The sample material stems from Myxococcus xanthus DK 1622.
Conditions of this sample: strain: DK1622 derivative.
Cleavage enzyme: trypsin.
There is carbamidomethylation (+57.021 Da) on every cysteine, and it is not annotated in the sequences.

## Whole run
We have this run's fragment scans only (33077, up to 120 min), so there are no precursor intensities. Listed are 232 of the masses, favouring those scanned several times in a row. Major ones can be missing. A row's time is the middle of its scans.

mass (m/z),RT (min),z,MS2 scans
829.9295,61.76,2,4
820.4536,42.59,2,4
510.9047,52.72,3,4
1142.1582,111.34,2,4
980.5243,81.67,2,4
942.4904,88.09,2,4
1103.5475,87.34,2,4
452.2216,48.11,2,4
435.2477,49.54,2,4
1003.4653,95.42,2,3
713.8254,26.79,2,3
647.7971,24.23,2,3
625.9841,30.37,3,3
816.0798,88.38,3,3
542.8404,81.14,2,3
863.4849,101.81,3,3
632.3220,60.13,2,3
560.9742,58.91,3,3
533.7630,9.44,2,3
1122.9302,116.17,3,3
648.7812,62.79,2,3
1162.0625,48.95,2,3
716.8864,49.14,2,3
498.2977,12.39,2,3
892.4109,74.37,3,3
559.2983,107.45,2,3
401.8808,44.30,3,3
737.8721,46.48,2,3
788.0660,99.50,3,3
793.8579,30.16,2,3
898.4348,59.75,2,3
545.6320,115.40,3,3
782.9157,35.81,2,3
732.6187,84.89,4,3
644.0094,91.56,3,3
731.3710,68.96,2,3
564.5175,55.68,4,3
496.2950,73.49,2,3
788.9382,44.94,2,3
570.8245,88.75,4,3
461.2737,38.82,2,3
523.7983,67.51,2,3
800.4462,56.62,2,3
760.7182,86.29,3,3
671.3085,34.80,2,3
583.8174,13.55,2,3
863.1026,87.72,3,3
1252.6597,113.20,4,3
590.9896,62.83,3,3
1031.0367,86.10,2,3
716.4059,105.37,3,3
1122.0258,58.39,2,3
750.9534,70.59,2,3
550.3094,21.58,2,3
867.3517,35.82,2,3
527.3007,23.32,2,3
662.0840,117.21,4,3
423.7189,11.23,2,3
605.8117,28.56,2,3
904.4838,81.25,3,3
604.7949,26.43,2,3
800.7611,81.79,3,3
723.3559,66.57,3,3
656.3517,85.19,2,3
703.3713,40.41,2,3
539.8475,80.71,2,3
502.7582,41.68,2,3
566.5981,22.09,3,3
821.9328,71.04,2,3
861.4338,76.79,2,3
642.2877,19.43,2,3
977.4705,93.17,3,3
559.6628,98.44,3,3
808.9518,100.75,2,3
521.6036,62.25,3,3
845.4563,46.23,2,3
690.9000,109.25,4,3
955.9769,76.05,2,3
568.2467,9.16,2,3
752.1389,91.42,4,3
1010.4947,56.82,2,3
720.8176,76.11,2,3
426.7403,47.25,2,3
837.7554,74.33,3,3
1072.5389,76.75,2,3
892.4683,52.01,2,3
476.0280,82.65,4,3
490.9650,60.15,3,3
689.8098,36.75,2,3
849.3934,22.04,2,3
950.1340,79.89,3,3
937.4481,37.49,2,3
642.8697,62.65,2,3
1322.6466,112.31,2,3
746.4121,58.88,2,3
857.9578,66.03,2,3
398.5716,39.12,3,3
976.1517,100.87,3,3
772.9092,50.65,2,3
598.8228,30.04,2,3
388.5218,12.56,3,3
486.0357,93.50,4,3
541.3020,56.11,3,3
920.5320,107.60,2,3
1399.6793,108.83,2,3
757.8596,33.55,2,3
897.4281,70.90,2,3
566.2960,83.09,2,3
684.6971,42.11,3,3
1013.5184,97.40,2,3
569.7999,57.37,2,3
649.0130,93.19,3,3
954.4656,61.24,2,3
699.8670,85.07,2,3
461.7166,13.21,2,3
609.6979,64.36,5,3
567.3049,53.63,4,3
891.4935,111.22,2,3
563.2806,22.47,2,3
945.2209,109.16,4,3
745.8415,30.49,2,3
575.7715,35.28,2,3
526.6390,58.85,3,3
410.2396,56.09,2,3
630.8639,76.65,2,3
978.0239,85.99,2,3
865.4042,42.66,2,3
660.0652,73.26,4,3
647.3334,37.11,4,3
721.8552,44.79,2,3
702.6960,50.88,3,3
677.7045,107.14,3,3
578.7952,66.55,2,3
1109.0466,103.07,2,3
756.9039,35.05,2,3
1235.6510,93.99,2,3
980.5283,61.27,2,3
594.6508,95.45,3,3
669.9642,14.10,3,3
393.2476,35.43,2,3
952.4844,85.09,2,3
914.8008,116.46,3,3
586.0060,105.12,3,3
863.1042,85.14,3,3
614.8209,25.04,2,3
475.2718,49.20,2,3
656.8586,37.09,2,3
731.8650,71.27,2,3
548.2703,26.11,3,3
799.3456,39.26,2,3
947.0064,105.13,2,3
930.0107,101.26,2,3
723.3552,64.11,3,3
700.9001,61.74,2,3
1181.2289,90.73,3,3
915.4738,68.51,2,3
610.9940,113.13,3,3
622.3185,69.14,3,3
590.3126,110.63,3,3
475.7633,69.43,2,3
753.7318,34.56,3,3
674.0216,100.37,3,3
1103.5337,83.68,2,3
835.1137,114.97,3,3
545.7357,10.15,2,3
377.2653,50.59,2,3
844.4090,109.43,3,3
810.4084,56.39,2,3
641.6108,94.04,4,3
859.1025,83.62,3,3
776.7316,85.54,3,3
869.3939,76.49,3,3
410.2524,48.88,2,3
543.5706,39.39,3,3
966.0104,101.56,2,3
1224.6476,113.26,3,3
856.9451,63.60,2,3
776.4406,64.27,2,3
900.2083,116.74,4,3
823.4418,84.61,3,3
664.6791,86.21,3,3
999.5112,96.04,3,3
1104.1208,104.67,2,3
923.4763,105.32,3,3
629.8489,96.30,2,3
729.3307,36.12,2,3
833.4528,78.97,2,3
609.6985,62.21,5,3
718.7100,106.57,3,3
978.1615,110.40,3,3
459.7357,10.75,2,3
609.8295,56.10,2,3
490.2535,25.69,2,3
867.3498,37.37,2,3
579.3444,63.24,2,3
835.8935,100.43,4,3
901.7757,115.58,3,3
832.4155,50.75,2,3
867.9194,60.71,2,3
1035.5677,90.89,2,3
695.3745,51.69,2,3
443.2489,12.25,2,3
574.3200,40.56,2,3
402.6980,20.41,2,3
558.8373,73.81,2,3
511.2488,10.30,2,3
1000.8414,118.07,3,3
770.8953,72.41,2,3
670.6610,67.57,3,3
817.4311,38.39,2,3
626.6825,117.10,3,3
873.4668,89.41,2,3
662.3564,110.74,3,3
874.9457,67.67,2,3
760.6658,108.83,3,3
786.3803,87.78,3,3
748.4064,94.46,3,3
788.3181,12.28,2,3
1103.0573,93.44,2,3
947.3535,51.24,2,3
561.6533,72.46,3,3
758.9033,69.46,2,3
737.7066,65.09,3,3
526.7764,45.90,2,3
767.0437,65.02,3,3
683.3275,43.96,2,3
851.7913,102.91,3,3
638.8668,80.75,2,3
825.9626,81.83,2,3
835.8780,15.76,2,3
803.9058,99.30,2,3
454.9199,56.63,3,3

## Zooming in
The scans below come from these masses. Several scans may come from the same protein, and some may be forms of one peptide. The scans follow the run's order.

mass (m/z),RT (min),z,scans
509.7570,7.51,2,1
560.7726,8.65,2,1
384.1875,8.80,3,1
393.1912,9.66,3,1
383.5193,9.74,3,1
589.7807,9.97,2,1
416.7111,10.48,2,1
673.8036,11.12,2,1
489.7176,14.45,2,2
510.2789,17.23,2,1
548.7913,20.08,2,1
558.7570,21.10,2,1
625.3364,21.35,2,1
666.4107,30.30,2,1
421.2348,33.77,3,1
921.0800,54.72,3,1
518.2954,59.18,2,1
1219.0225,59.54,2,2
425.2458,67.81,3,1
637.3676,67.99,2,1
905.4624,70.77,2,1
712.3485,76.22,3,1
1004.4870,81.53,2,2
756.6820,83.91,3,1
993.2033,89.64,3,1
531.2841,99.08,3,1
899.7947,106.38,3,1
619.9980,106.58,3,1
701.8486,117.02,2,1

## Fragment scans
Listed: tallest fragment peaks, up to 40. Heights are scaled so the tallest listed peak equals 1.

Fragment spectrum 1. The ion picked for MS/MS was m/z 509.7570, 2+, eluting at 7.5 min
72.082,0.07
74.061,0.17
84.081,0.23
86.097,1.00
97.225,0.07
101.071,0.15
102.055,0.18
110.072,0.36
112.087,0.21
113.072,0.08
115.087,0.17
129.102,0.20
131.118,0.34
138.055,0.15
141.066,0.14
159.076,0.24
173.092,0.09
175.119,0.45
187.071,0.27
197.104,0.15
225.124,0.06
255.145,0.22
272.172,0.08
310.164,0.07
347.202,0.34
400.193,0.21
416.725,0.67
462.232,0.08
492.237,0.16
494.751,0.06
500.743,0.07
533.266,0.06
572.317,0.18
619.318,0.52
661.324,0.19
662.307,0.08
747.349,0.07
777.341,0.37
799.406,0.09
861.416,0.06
Top candidate: GEGRPYSPR
Posterior probability: 99%
Fragment annotation: 175.119 [y1], 272.172 [y2], 619.318 [y5], 310.164 [y5^2+], 416.725 [y7^2+], 187.071 [b2], 400.193 [b4], 747.349 [b7], 255.145 [y2-NH3], 159.076 [a2], 102.055 [E immonium], 112.087 [R-NH3 immonium]

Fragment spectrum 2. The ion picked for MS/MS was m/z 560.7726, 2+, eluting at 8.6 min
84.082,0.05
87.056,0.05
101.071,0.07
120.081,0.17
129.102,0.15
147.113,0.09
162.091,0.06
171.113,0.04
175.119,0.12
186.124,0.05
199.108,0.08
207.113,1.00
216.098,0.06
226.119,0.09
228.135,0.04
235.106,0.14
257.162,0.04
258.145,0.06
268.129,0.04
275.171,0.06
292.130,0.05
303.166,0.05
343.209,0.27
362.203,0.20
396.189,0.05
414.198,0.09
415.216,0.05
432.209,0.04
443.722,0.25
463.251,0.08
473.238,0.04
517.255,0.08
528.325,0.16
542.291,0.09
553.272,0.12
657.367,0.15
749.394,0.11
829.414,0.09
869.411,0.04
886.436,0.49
Top candidate: SFGGDEGKPAR
Posterior probability: 99%
Fragment annotation: 175.119 [y1], 343.209 [y3], 528.325 [y5], 657.367 [y6], 829.414 [y8], 415.216 [y8^2+], 886.436 [y9], 443.722 [y9^2+], 517.255 [y10^2+], 235.106 [b2], 292.130 [b3], 869.411 [y9-NH3], 207.113 [a2], 186.124 [internal GK], 84.082 [K-NH3 immonium], 120.081 [F immonium]

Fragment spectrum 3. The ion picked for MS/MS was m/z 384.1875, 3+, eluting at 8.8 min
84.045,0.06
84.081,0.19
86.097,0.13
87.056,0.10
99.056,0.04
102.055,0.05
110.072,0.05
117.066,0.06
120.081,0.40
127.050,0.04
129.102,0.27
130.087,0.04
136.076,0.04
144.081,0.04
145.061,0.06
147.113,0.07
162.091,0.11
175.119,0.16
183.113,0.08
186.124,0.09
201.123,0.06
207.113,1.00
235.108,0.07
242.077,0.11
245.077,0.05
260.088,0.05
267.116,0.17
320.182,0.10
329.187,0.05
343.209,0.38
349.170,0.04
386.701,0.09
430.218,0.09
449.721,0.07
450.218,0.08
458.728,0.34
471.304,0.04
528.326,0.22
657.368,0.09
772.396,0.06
Top candidate: SFGSDEGKPAR
Posterior probability: 99%
Fragment annotation: 175.119 [y1], 343.209 [y3], 471.304 [y4], 528.326 [y5], 657.368 [y6], 329.187 [y6^2+], 772.396 [y7], 386.701 [y7^2+], 430.218 [y8^2+], 458.728 [y9^2+], 235.108 [b2], 320.182 [y6-H2O^2+], 449.721 [y9-H2O^2+], 450.218 [y9-NH3^2+], 207.113 [a2], 117.066 [internal GS-CO], 127.050 [internal GS-H2O], 145.061 [internal GS], 186.124 [internal GK], 242.077 [internal GSD-H2O], 245.077 [internal DE], 260.088 [internal GSD], 84.045 [E-H2O immonium], 84.081 [K-NH3 immonium], 102.055 [E immonium], 120.081 [F immonium]

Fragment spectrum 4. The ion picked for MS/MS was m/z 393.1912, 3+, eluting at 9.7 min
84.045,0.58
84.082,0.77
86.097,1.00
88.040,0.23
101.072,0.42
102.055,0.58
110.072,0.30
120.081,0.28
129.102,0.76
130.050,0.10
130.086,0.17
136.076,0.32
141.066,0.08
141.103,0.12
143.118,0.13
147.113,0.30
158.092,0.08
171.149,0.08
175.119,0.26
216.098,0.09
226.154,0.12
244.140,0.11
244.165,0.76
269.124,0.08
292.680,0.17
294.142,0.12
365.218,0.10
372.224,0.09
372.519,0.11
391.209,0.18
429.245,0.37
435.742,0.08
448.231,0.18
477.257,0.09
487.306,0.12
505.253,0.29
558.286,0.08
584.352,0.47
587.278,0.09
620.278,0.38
Top candidate: RSFGGDEGGAPK
Posterior probability: 99%
Fragment annotation: 147.113 [y1], 244.165 [y2], 372.224 [y4], 429.245 [y5], 558.286 [y6], 244.140 [b2], 391.209 [b3], 448.231 [b4], 505.253 [b5], 620.278 [b6], 129.102 [y1-H2O], 130.086 [y1-NH3], 226.154 [y2-H2O], 477.257 [a5], 84.045 [E-H2O immonium], 84.082 [K-NH3 immonium], 88.040 [D immonium], 102.055 [E immonium], 120.081 [F immonium]

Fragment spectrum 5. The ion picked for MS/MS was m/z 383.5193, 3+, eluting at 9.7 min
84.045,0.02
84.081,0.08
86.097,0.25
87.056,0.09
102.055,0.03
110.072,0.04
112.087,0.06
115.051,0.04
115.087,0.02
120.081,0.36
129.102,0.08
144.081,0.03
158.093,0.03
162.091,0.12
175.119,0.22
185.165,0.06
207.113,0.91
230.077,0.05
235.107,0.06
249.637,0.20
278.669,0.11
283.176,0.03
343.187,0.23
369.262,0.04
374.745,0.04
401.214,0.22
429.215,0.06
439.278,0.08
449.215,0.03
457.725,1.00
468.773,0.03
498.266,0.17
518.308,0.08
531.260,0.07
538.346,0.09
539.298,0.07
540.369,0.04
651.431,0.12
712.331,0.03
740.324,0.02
Top candidate: SFGGDEGRPAR
Posterior probability: 99%
Fragment annotation: 175.119 [y1], 278.669 [y5^2+], 343.187 [y6^2+], 429.215 [y8^2+], 457.725 [y9^2+], 531.260 [y10^2+], 235.107 [b2], 158.093 [y1-NH3], 449.215 [y9-NH3^2+], 207.113 [a2], 87.056 [internal GG-CO], 115.051 [internal GG], 230.077 [internal GGD], 84.045 [E-H2O immonium], 102.055 [E immonium], 112.087 [R-NH3 immonium], 120.081 [F immonium]
Likely interfering peptide: LVRPGKPPER [z=3] - 369.262 [b3], 401.214 [y3], 498.266 [y4], 651.431 [b6]

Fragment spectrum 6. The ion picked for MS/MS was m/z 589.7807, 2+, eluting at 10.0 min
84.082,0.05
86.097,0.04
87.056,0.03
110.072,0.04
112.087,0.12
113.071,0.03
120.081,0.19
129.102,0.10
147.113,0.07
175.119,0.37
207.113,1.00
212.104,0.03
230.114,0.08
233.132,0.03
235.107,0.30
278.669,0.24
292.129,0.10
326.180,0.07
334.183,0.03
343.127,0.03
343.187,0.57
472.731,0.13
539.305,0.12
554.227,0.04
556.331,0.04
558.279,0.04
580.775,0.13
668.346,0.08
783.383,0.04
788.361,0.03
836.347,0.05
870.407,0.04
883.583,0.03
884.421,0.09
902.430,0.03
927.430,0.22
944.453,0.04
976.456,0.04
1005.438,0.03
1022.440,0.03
Top candidate: SFGSDEGRPAR
Posterior probability: 99%
Fragment annotation: 175.119 [y1], 556.331 [y5], 278.669 [y5^2+], 343.187 [y6^2+], 944.453 [y9], 472.731 [y9^2+], 235.107 [b2], 292.129 [b3], 836.347 [b8], 326.180 [y3-NH3], 539.305 [y5-NH3], 668.346 [y6-NH3], 334.183 [y6-H2O^2+], 870.407 [y8-NH3], 927.430 [y9-NH3], 207.113 [a2], 580.775 [precursor-H2O^2+], 112.087 [R-NH3 immonium], 120.081 [F immonium]

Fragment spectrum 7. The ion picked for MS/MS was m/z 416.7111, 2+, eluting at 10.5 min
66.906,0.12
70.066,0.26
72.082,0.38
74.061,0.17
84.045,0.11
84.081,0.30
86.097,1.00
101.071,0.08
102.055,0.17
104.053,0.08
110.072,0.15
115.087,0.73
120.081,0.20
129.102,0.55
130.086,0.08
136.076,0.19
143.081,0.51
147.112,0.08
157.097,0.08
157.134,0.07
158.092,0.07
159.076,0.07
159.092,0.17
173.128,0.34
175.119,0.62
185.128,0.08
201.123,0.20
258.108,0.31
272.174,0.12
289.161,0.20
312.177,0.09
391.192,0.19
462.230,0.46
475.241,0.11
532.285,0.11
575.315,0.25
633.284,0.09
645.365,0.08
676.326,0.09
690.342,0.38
Top candidate: AADLASER
Posterior probability: 99%
Fragment annotation: 175.119 [y1], 391.192 [y3], 462.230 [y4], 575.315 [y5], 690.342 [y6], 143.081 [b2], 258.108 [b3], 158.092 [y1-NH3], 115.087 [a2], 157.134 [internal LA-CO], 159.076 [internal AS], 185.128 [internal LA], 84.045 [E-H2O immonium], 86.097 [L/I immonium], 102.055 [E immonium]

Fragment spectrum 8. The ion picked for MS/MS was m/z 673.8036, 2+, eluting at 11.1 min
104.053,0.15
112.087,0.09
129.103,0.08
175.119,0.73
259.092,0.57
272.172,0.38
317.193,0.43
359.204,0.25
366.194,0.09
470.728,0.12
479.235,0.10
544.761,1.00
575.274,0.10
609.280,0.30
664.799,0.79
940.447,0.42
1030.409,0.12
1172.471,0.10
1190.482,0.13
Top candidate: EEMPEREEAAR
Posterior probability: 99%
Fragment annotation: 175.119 [y1], 317.193 [y3], 575.274 [y5], 366.194 [y6^2+], 479.235 [y8^2+], 544.761 [y9^2+], 609.280 [y10^2+], 259.092 [b2], 1030.409 [b8], 1172.471 [b10], 940.447 [y8-NH3], 470.728 [y8-NH3^2+], 664.799 [precursor-H2O^2+], 104.053 [M immonium], 112.087 [R-NH3 immonium]

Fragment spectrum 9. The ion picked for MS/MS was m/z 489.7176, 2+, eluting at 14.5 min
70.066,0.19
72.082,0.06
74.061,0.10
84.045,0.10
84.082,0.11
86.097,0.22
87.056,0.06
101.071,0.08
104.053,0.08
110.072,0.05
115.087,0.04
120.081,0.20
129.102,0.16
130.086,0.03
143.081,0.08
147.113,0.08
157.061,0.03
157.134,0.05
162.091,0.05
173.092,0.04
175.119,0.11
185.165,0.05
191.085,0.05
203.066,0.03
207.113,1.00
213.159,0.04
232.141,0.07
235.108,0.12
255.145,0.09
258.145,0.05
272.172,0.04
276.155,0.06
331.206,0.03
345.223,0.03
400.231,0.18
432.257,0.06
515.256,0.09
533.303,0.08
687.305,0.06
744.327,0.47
Top candidate: SFGGDDGAPR
Posterior probability: 99%
Fragment annotation: 175.119 [y1], 272.172 [y2], 400.231 [y4], 515.256 [y5], 687.305 [y7], 744.327 [y8], 235.108 [b2], 255.145 [y2-NH3], 207.113 [a2], 70.066 [P immonium], 120.081 [F immonium]

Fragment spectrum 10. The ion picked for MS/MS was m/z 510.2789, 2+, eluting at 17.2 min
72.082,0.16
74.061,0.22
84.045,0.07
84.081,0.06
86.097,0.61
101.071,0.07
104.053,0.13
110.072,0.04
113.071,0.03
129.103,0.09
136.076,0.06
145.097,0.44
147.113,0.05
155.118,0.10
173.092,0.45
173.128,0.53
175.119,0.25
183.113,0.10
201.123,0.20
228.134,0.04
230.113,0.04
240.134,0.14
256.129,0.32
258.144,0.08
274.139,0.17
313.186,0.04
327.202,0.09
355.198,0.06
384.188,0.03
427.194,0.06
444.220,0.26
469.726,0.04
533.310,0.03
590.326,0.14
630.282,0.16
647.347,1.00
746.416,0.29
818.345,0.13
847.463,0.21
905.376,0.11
Top candidate: TATVGGSSLAR
Posterior probability: 99%
Fragment annotation: 175.119 [y1], 533.310 [y5], 590.326 [y6], 647.347 [y7], 746.416 [y8], 847.463 [y9], 173.092 [b2], 274.139 [b3], 256.129 [b3-H2O], 355.198 [b4-H2O], 74.061 [a1], 145.097 [a2], 72.082 [V immonium], 86.097 [L/I immonium]
Likely interfering peptide: LSGMGEPGDR [z=2] - 201.123 [b2], 258.144 [b3], 444.220 [y4], 630.282 [y6], 818.345 [y8], 905.376 [y9]

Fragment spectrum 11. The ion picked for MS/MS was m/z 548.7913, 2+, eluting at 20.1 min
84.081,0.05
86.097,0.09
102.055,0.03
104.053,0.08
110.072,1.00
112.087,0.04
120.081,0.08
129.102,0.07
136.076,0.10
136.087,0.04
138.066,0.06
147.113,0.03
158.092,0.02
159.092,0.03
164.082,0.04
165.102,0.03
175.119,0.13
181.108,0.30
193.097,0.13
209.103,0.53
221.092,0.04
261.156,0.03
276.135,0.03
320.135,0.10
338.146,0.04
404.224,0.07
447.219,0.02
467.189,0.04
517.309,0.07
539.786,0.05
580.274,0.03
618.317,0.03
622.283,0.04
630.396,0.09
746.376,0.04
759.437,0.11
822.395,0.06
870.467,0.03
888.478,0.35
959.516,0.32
Top candidate: HAEELITAGR
Posterior probability: 99%
Fragment annotation: 175.119 [y1], 404.224 [y4], 517.309 [y5], 630.396 [y6], 759.437 [y7], 888.478 [y8], 959.516 [y9], 209.103 [b2], 338.146 [b3], 467.189 [b4], 580.274 [b5], 158.092 [y1-NH3], 870.467 [y8-H2O], 320.135 [b3-H2O], 181.108 [a2], 539.786 [precursor-H2O^2+], 86.097 [L/I immonium], 102.055 [E immonium], 110.072 [H immonium], 112.087 [R-NH3 immonium]

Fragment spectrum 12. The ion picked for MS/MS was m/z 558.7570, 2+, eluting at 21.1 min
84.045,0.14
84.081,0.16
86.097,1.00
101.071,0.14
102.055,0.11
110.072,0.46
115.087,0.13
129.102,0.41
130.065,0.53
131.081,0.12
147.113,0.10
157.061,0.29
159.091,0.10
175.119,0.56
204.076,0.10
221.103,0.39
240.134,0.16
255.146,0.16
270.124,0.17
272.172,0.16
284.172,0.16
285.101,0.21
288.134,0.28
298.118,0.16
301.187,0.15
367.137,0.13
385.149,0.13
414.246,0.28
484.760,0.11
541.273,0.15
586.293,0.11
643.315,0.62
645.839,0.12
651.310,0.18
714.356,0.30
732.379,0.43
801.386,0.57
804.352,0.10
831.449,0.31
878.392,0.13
Top candidate: EWSAGGDAAPR
Posterior probability: 99%
Fragment annotation: 175.119 [y1], 272.172 [y2], 414.246 [y4], 586.293 [y6], 643.315 [y7], 714.356 [y8], 801.386 [y9], 255.146 [y2-NH3], 298.118 [b2-H2O], 385.149 [b3-H2O], 102.055 [a1], 288.134 [a2], 240.134 [internal AAP], 84.045 [E-H2O immonium], 159.091 [W immonium]

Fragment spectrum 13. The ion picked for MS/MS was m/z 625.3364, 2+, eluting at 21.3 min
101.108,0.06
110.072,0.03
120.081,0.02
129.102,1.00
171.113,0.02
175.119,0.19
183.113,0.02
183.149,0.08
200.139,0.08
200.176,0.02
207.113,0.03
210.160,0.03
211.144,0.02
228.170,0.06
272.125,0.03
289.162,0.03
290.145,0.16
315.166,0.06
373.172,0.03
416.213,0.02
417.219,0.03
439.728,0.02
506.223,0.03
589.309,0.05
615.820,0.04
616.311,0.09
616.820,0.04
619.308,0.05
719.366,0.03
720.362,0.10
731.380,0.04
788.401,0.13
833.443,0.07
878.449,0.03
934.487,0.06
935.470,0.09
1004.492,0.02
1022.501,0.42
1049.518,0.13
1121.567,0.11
Top candidate: KVSFGSNINQR
Posterior probability: 99%
Fragment annotation: 175.119 [y1], 417.219 [y3], 731.380 [y6], 788.401 [y7], 935.470 [y8], 1022.501 [y9], 1121.567 [y10], 228.170 [b2], 720.362 [b7], 833.443 [b8], 1004.492 [y9-H2O], 210.160 [b2-H2O], 211.144 [b2-NH3], 101.108 [a1], 200.176 [a2], 616.820 [precursor-NH3^2+], 315.166 [internal SNI], 120.081 [F immonium]

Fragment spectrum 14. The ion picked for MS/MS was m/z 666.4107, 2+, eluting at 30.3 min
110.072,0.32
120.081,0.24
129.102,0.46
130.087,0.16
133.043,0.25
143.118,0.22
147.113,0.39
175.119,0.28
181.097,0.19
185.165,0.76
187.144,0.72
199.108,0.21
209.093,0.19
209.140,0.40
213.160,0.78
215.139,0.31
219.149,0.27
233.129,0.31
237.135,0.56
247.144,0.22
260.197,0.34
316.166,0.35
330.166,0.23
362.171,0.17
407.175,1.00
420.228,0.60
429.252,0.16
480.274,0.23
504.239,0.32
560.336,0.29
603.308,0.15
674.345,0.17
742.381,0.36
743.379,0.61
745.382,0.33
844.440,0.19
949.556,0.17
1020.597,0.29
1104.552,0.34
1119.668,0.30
Top candidate: IVVAEGRPHLIK
Posterior probability: 99%
Fragment annotation: 147.113 [y1], 260.197 [y2], 949.556 [y8], 1020.597 [y9], 1119.668 [y10], 560.336 [y10^2+], 213.160 [b2], 480.274 [b9^2+], 129.102 [y1-H2O], 130.087 [y1-NH3], 185.165 [a2], 110.072 [H immonium]

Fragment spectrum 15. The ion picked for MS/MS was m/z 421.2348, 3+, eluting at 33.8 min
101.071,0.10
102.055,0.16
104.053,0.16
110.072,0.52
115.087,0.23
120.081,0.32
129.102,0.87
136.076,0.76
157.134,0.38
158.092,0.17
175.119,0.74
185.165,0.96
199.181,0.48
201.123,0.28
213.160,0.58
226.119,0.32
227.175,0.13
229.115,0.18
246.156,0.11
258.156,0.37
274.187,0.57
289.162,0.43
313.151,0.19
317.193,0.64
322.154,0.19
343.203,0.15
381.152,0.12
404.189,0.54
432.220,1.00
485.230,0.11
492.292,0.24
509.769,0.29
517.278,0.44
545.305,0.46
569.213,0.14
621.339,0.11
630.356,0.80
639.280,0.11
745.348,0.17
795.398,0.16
Top candidate: IKPQSYLDAAR
Posterior probability: 99%
Fragment annotation: 175.119 [y1], 246.156 [y2], 317.193 [y3], 432.220 [y4], 545.305 [y5], 795.398 [y7], 158.092 [y1-NH3], 313.151 [internal PQS], 101.071 [Q immonium], 136.076 [Y immonium]

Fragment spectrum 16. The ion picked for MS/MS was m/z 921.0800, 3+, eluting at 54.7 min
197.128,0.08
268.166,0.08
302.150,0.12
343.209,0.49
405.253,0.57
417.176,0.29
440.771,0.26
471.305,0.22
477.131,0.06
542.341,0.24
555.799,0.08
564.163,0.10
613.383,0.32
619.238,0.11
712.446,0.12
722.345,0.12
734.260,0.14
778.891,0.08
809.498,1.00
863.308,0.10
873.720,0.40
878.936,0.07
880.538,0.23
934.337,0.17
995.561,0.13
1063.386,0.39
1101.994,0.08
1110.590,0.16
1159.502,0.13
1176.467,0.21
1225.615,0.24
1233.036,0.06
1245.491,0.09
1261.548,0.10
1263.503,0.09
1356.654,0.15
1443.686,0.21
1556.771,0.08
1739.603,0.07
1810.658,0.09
Top candidate: AAPGFDSDDEAELSMDDDAPVAAKPAR
Posterior probability: 99%
Fragment annotation: 343.209 [y3], 471.305 [y4], 542.341 [y5], 613.383 [y6], 712.446 [y7], 809.498 [y8], 405.253 [y8^2+], 880.538 [y9], 440.771 [y9^2+], 995.561 [y10], 1110.590 [y11], 555.799 [y11^2+], 1225.615 [y12], 1356.654 [y13], 1443.686 [y14], 722.345 [y14^2+], 1556.771 [y15], 778.891 [y15^2+], 878.936 [y17^2+], 1101.994 [y21^2+], 1159.502 [y22^2+], 1233.036 [y23^2+], 1261.548 [y24^2+], 873.720 [y25^3+], 197.128 [internal PV], 268.166 [internal APV], 302.150 [internal PGF], 417.176 [internal PGFD], 477.131 [internal MDDD], 619.238 [internal PGFDSD]

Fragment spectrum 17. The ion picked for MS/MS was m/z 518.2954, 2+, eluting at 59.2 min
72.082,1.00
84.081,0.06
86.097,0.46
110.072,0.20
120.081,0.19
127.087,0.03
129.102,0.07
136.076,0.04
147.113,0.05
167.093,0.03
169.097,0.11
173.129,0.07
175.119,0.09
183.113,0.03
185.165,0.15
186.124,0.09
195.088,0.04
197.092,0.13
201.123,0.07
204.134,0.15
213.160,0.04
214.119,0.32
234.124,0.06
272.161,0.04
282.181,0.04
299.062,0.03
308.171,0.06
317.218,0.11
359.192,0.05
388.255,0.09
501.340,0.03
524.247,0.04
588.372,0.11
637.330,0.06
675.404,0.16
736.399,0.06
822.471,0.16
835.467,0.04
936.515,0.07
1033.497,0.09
Top candidate: VNFSSLALGK
Posterior probability: 99%
Fragment annotation: 147.113 [y1], 204.134 [y2], 317.218 [y3], 388.255 [y4], 501.340 [y5], 588.372 [y6], 675.404 [y7], 822.471 [y8], 936.515 [y9], 214.119 [b2], 129.102 [y1-H2O], 197.092 [b2-NH3], 186.124 [a2], 173.129 [internal SL-CO], 183.113 [internal SL-H2O], 201.123 [internal SL], 272.161 [internal SLA], 359.192 [internal SSLA], 72.082 [V immonium], 84.081 [K-NH3 immonium], 86.097 [L/I immonium], 120.081 [F immonium]

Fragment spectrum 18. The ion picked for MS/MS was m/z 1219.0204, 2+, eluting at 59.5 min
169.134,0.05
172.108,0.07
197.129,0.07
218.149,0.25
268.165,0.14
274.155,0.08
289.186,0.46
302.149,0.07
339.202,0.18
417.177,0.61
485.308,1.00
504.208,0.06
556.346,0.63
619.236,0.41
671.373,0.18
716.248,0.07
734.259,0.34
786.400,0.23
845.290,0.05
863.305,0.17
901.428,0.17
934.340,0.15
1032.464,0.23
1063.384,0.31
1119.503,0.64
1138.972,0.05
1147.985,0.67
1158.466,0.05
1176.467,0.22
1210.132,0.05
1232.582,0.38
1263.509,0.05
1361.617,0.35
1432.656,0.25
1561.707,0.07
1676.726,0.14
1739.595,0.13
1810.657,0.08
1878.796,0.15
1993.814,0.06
Against scan 16, this peptide measures about 324.19 Da lighter. Moved by the same mass: that scan's y5 to 218.149 (y2 here), y6 to 289.186 (y3 here), y8 to 485.308 (y5 here), y9 to 556.346 (y6 here), y10 to 671.373 (y7 here).
Top candidate: AAPGFDSDDEAELSMDDDAPVAAK
Posterior probability: 99%
Fragment annotation: 218.149 [y2], 289.186 [y3], 485.308 [y5], 556.346 [y6], 671.373 [y7], 786.400 [y8], 901.428 [y9], 1032.464 [y10], 1119.503 [y11], 1232.582 [y12], 1361.617 [y13], 1432.656 [y14], 1561.707 [y15], 1676.726 [y16], 1878.796 [y18], 1993.814 [y19], 1147.985 [y22^2+], 1138.972 [y22-H2O^2+], 169.134 [internal PV-CO], 197.129 [internal PV], 268.165 [internal APV], 302.149 [internal PGF], 339.202 [internal APVA], 417.177 [internal PGFD], 504.208 [internal PGFDS], 619.236 [internal PGFDSD]

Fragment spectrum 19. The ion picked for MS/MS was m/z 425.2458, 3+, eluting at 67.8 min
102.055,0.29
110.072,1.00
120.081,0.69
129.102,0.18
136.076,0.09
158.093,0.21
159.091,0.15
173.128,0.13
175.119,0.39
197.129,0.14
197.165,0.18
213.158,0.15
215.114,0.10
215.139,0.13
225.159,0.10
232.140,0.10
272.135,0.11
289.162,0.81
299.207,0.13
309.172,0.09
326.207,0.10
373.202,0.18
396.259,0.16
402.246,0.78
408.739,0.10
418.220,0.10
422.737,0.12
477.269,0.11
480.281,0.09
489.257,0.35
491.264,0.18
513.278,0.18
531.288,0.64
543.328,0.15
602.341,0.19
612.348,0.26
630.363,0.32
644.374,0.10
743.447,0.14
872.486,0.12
Top candidate: KGLPFSLELGGR
Posterior probability: 99%
Fragment annotation: 175.119 [y1], 232.140 [y2], 289.162 [y3], 402.246 [y4], 531.288 [y5], 644.374 [y6], 299.207 [b3], 396.259 [b4], 543.328 [b5], 630.363 [b6], 743.447 [b7], 872.486 [b8], 158.093 [y1-NH3], 215.114 [y2-NH3], 272.135 [y3-NH3], 513.278 [y5-H2O], 612.348 [b6-H2O], 102.055 [E immonium], 120.081 [F immonium]

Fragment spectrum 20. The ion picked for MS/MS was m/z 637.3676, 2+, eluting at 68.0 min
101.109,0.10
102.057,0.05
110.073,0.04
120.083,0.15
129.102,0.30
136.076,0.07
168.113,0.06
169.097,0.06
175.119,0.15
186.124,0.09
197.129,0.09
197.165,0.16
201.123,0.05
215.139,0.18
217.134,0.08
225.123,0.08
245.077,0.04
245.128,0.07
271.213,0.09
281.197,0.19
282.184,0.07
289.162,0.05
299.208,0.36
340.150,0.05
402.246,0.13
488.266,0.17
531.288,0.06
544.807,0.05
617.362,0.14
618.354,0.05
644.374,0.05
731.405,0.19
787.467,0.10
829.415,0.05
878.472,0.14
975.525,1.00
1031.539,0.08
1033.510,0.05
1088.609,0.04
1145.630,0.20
Same neutral mass as scan 19, at another charge and at about the same time. Shared peaks include that scan's b3, y1, y3, y4, y5 and y6.
Top candidate: KGLPFSLELGGR
Posterior probability: 99%
Fragment annotation: 175.119 [y1], 289.162 [y3], 402.246 [y4], 531.288 [y5], 644.374 [y6], 731.405 [y7], 878.472 [y8], 975.525 [y9], 488.266 [y9^2+], 1088.609 [y10], 544.807 [y10^2+], 1145.630 [y11], 186.124 [b2], 299.208 [b3], 168.113 [b2-H2O], 169.097 [b2-NH3], 281.197 [b3-H2O], 282.184 [b3-NH3], 101.109 [a1], 271.213 [a3], 201.123 [internal SL], 217.134 [internal PF-CO], 245.128 [internal PF], 120.083 [F immonium]

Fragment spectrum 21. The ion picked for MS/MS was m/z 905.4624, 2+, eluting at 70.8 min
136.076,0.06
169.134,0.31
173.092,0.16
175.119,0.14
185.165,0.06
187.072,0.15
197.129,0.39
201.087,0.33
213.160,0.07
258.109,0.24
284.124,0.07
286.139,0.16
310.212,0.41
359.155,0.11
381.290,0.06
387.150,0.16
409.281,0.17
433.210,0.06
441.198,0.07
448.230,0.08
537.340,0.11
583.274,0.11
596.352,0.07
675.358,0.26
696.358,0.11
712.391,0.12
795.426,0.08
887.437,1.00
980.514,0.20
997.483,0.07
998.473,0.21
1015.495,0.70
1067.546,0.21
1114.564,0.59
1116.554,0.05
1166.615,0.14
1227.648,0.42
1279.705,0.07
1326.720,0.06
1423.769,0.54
Top candidate: AEGEPVLVQPDNLSWR
Posterior probability: 99%
Fragment annotation: 175.119 [y1], 448.230 [y3], 675.358 [y5], 887.437 [y7], 1015.495 [y8], 1114.564 [y9], 1227.648 [y10], 1326.720 [y11], 1423.769 [y12], 712.391 [y12^2+], 201.087 [b2], 258.109 [b3], 387.150 [b4], 583.274 [b6], 696.358 [b7], 795.426 [b8], 997.483 [y8-H2O], 998.473 [y8-NH3], 173.092 [a2], 359.155 [a4], 169.134 [internal PV-CO], 185.165 [internal VL-CO], 187.072 [internal EG], 197.129 [internal PV], 213.160 [internal VL], 284.124 [internal GEP], 310.212 [internal PVL], 409.281 [internal PVLV], 537.340 [internal PVLVQ]

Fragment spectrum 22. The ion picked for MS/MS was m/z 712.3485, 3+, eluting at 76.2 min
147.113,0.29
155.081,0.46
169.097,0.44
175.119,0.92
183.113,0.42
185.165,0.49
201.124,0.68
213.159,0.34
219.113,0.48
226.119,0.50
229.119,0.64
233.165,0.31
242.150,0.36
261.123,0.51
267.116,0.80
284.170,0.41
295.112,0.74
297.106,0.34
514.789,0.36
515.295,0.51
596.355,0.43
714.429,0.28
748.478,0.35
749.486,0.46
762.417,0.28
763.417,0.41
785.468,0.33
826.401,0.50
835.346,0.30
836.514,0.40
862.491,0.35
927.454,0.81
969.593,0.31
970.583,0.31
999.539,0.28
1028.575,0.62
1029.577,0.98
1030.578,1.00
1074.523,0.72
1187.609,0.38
Top candidate: LDYDAEGALLFTDDGALAHK
Posterior probability: 90%
Fragment annotation: 147.113 [y1], 284.170 [y2], 596.355 [y6], 826.401 [y8], 927.454 [y9], 1074.523 [y10], 1187.609 [y11], 229.119 [b2], 835.346 [b8], 201.124 [a2], 242.150 [internal GAL]

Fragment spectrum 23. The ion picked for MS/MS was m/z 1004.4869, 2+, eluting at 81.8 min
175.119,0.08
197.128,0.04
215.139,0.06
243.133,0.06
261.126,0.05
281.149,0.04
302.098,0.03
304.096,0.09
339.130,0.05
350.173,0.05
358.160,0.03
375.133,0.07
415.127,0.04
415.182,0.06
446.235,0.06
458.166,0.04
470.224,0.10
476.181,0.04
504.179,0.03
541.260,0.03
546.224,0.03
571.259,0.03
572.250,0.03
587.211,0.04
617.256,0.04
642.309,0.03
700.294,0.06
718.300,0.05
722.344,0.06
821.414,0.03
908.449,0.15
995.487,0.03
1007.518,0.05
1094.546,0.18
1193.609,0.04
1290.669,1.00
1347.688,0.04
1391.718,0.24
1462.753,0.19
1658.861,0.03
Top candidate: LEDGMATPVSVSVFEAAER
Posterior probability: 99%
Fragment annotation: 175.119 [y1], 446.235 [y4], 722.344 [y6], 821.414 [y7], 908.449 [y8], 1007.518 [y9], 1094.546 [y10], 1193.609 [y11], 1290.669 [y12], 1391.718 [y13], 1462.753 [y14], 243.133 [b2], 358.160 [b3], 415.182 [b4], 546.224 [b5], 617.256 [b6], 718.300 [b7], 700.294 [b7-H2O], 215.139 [a2], 995.487 [precursor-H2O^2+], 197.128 [internal PV], 302.098 [internal EDG], 304.096 [internal DGM], 375.133 [internal DGMA]

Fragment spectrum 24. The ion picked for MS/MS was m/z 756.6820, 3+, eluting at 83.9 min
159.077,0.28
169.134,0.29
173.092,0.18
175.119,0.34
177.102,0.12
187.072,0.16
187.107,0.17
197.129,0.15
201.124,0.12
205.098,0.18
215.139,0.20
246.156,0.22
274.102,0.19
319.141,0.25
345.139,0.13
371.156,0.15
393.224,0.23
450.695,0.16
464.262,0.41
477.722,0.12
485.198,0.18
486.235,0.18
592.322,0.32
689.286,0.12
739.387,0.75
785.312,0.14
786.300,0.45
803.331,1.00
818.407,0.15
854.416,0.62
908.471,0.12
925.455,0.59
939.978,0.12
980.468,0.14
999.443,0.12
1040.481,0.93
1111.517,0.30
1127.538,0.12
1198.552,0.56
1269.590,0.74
Top candidate: FGNPTGDNPVASADADFQAFAR
Posterior probability: 99%
Fragment annotation: 175.119 [y1], 246.156 [y2], 393.224 [y3], 464.262 [y4], 592.322 [y5], 739.387 [y6], 854.416 [y7], 925.455 [y8], 1040.481 [y9], 1111.517 [y10], 1198.552 [y11], 1269.590 [y12], 205.098 [b2], 319.141 [b3], 689.286 [b7], 803.331 [b8], 786.300 [b8-NH3], 177.102 [a2], 159.077 [internal TG], 169.134 [internal PV-CO], 187.072 [internal AD], 197.129 [internal PV], 274.102 [internal TGD], 345.139 [internal ASAD], 371.156 [internal PTGD], 485.198 [internal PTGDN]

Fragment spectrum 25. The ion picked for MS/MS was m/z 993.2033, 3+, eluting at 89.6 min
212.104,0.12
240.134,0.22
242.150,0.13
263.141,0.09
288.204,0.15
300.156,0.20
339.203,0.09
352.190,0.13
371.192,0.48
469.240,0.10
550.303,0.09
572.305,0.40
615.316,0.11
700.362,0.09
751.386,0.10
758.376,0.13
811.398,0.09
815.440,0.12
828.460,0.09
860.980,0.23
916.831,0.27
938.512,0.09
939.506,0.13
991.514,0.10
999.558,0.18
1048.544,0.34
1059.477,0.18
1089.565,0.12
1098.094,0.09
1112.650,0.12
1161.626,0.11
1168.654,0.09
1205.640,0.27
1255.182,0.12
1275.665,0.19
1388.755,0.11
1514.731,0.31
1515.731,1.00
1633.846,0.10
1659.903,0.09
Top candidate: GTAPAAVSGAHADLVSALLNLGYKQPQAEK
Posterior probability: 90%
Fragment annotation: 572.305 [y5], 700.362 [y6], 828.460 [y7], 1048.544 [y9], 1161.626 [y10], 1275.665 [y11], 1388.755 [y12], 1659.903 [y15], 1098.094 [y20^2+], 1205.640 [y23^2+], 1255.182 [y24^2+], 916.831 [y27^3+], 469.240 [b6], 212.104 [b3-H2O], 550.303 [b7-H2O], 240.134 [internal APA], 242.150 [internal AAV], 339.203 [internal PAAV]
Likely interfering peptide: DLADQSNMLAINAAIEAAR [z=2] - 300.156 [b3], 815.440 [y8], 999.558 [y10], 1059.477 [b10], 1112.650 [y11]

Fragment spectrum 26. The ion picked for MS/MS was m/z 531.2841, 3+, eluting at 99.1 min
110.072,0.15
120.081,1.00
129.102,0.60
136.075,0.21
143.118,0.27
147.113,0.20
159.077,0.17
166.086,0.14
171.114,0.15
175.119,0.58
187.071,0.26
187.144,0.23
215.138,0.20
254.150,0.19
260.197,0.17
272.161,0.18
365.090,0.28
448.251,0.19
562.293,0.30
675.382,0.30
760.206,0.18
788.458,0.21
Top candidate: GEEEVFLLLNSVSR
Posterior probability: 90%
Fragment annotation: 175.119 [y1], 448.251 [y4], 562.293 [y5], 675.382 [y6], 788.458 [y7], 187.071 [b2], 159.077 [a2], 120.081 [F immonium]

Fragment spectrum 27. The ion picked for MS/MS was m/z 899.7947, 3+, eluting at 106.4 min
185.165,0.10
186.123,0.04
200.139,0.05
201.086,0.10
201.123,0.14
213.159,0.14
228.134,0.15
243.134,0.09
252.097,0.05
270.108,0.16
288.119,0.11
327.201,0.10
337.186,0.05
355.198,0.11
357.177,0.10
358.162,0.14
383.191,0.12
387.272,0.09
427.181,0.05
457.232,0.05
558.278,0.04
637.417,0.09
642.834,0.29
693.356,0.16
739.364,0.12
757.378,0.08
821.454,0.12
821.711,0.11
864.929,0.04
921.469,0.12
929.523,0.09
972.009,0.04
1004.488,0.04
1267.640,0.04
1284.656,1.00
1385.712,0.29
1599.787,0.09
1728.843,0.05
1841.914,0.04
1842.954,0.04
Top candidate: EASLENLVLEDVTPEEYEHLLVR
Posterior probability: 99%
Fragment annotation: 387.272 [y3], 637.417 [y5], 929.523 [y7], 1284.656 [y10], 642.834 [y10^2+], 1385.712 [y11], 693.356 [y11^2+], 1599.787 [y13], 1728.843 [y14], 864.929 [y14^2+], 1841.914 [y15], 921.469 [y15^2+], 201.086 [b2], 288.119 [b3], 757.378 [b7], 1267.640 [y10-NH3], 270.108 [b3-H2O], 383.191 [b4-H2O], 739.364 [b7-H2O], 185.165 [internal LV-CO], 200.139 [internal NL-CO], 201.123 [internal SL], 213.159 [internal LV], 228.134 [internal NL], 243.134 [internal LE], 327.201 [internal NLV], 357.177 [internal LEN], 358.162 [internal LED], 457.232 [internal VLED]

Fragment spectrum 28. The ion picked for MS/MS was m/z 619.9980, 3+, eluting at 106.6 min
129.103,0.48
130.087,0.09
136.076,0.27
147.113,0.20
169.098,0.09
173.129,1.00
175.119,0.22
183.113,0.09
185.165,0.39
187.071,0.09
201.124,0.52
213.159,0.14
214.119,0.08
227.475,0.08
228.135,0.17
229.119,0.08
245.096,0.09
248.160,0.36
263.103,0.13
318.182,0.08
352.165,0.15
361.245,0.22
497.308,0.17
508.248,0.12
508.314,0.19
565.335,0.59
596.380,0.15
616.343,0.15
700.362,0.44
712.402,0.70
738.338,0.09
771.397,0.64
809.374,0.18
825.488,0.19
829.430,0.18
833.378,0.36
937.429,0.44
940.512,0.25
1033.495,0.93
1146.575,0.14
Top candidate: TVVREDAFDLFGFLTK
Posterior probability: 99%
Fragment annotation: 147.113 [y1], 248.160 [y2], 361.245 [y3], 508.314 [y4], 565.335 [y5], 712.402 [y6], 825.488 [y7], 940.512 [y8], 829.430 [y14^2+], 201.124 [b2], 700.362 [b6], 771.397 [b7], 1033.495 [b9], 1146.575 [b10], 129.103 [y1-H2O], 130.087 [y1-NH3], 183.113 [b2-H2O], 508.248 [b9-H2O^2+], 173.129 [a2], 187.071 [internal DA], 229.119 [internal DL], 263.103 [internal FD], 318.182 [internal LFG], 352.165 [internal FGF]
Likely interfering peptide: LVGGVAVINVGAATETEMK [z=3] - 213.159 [b2], 497.308 [b6], 596.380 [b7], 738.338 [y6], 809.374 [y7], 937.429 [y9]

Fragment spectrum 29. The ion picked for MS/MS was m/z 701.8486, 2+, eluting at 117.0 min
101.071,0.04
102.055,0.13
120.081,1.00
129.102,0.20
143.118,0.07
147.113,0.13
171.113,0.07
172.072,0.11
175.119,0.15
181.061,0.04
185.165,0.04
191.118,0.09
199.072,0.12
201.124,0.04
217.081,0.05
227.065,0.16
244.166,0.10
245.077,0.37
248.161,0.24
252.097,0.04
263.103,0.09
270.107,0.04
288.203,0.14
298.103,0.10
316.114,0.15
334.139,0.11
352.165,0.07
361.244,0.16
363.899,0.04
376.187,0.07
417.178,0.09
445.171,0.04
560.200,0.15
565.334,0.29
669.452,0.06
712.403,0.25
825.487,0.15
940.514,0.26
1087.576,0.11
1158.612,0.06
Against scan 28, this peptide measures about 455.29 Da lighter. The peaks in common include scan 28's y1, y2, y3, y5, y6, y7 and y8. Shifted by that mass: scan 28's b6 to 245.077 (b2 here), b7 to 316.114 (b3 here).
Top candidate: EDAFDLFGFLTK
Posterior probability: 99%
Fragment annotation: 147.113 [y1], 248.161 [y2], 361.244 [y3], 565.334 [y5], 712.403 [y6], 825.487 [y7], 940.514 [y8], 1087.576 [y9], 1158.612 [y10], 245.077 [b2], 316.114 [b3], 129.102 [y1-H2O], 227.065 [b2-H2O], 298.103 [b3-H2O], 445.171 [b4-H2O], 560.200 [b5-H2O], 102.055 [a1], 217.081 [a2], 263.103 [internal FD], 334.139 [internal DAF], 352.165 [internal FGF], 376.187 [internal FDL], 120.081 [F immonium]

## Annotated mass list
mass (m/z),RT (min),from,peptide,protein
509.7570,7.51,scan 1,GEGRPYSPR,rluB
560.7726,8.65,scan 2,SFGGDEGKPAR,rluB
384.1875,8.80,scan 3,SFGSDEGKPAR,rluB
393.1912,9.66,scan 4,RSFGGDEGGAPK,rluB
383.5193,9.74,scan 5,SFGGDEGRPAR,rluB
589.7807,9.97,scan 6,SFGSDEGRPAR,rluB
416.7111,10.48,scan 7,AADLASER,ruvA
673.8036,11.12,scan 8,EEMPEREEAAR,Lipoprotein (Q1D038)
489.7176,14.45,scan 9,SFGGDDGAPR,rluB
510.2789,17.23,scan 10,TATVGGSSLAR,rluB
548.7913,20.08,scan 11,HAEELITAGR,rluB
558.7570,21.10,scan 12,EWSAGGDAAPR,rluB
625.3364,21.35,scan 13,KVSFGSNINQR,Outer membrane protein beta-barrel domain-containing protein (Q1D077)
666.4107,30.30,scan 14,IVVAEGRPHLIK,rluB
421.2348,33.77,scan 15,IKPQSYLDAAR,Lipoprotein (Q1D038)
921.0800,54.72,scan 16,AAPGFDSDDEAELSMDDDAPVAAKPAR,rluB
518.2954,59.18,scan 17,VNFSSLALGK,ruvA
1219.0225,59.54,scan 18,AAPGFDSDDEAELSMDDDAPVAAK,rluB
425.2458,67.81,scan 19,KGLPFSLELGGR,Outer membrane protein beta-barrel domain-containing protein (Q1D077)
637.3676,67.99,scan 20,KGLPFSLELGGR,Outer membrane protein beta-barrel domain-containing protein (Q1D077)
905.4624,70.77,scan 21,AEGEPVLVQPDNLSWR,Lipoprotein (Q1D038)
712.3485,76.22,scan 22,LDYDAEGALLFTDDGALAHK,rluB
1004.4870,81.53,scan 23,LEDGMATPVSVSVFEAAER,rluB
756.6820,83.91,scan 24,FGNPTGDNPVASADADFQAFAR,Outer membrane protein beta-barrel domain-containing protein (Q1D077)
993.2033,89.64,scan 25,GTAPAAVSGAHADLVSALLNLGYKQPQAEK,ruvA
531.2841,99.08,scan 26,GEEEVFLLLNSVSR,ruvA
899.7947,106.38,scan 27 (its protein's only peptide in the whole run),EASLENLVLEDVTPEEYEHLLVR,bpt (rests on one peptide)
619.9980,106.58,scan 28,TVVREDAFDLFGFLTK,ruvA
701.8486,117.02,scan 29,EDAFDLFGFLTK,ruvA

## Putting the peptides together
- Scans 1, 2, 3, 4, 5, 6, 9, 10, 11, 12, 14, 16, 18, 22 and 23: 15 peptides of Pseudouridine synthase (rluB, Q1D5Q2). These scans cover residues 20-29, 105-124, 158-176, 182-193, 260-286, 295-305, 372-382, 384-394, 396-406, 408-418, 493-502, 565-576, 587-597 and 626-634 of its 745 residues.
- Scans 7, 17, 25, 26, 28 and 29: 6 peptides of Holliday junction branch migration complex subunit RuvA (ruvA, Q1D2J5). These scans cover residues 28-37, 51-80 and 143-180 of its 202 residues.
- Scans 8, 15 and 21: 3 peptides of Lipoprotein (MXAN_5848, Q1D038). These scans cover residues 173-183, 223-238 and 243-253 of its 287 residues.
- Scans 13, 19, 20 and 24: 3 peptides of Outer membrane protein beta-barrel domain-containing protein (MXAN_5809, Q1D077). These scans cover residues 34-55, 113-124 and 238-248 of its 301 residues.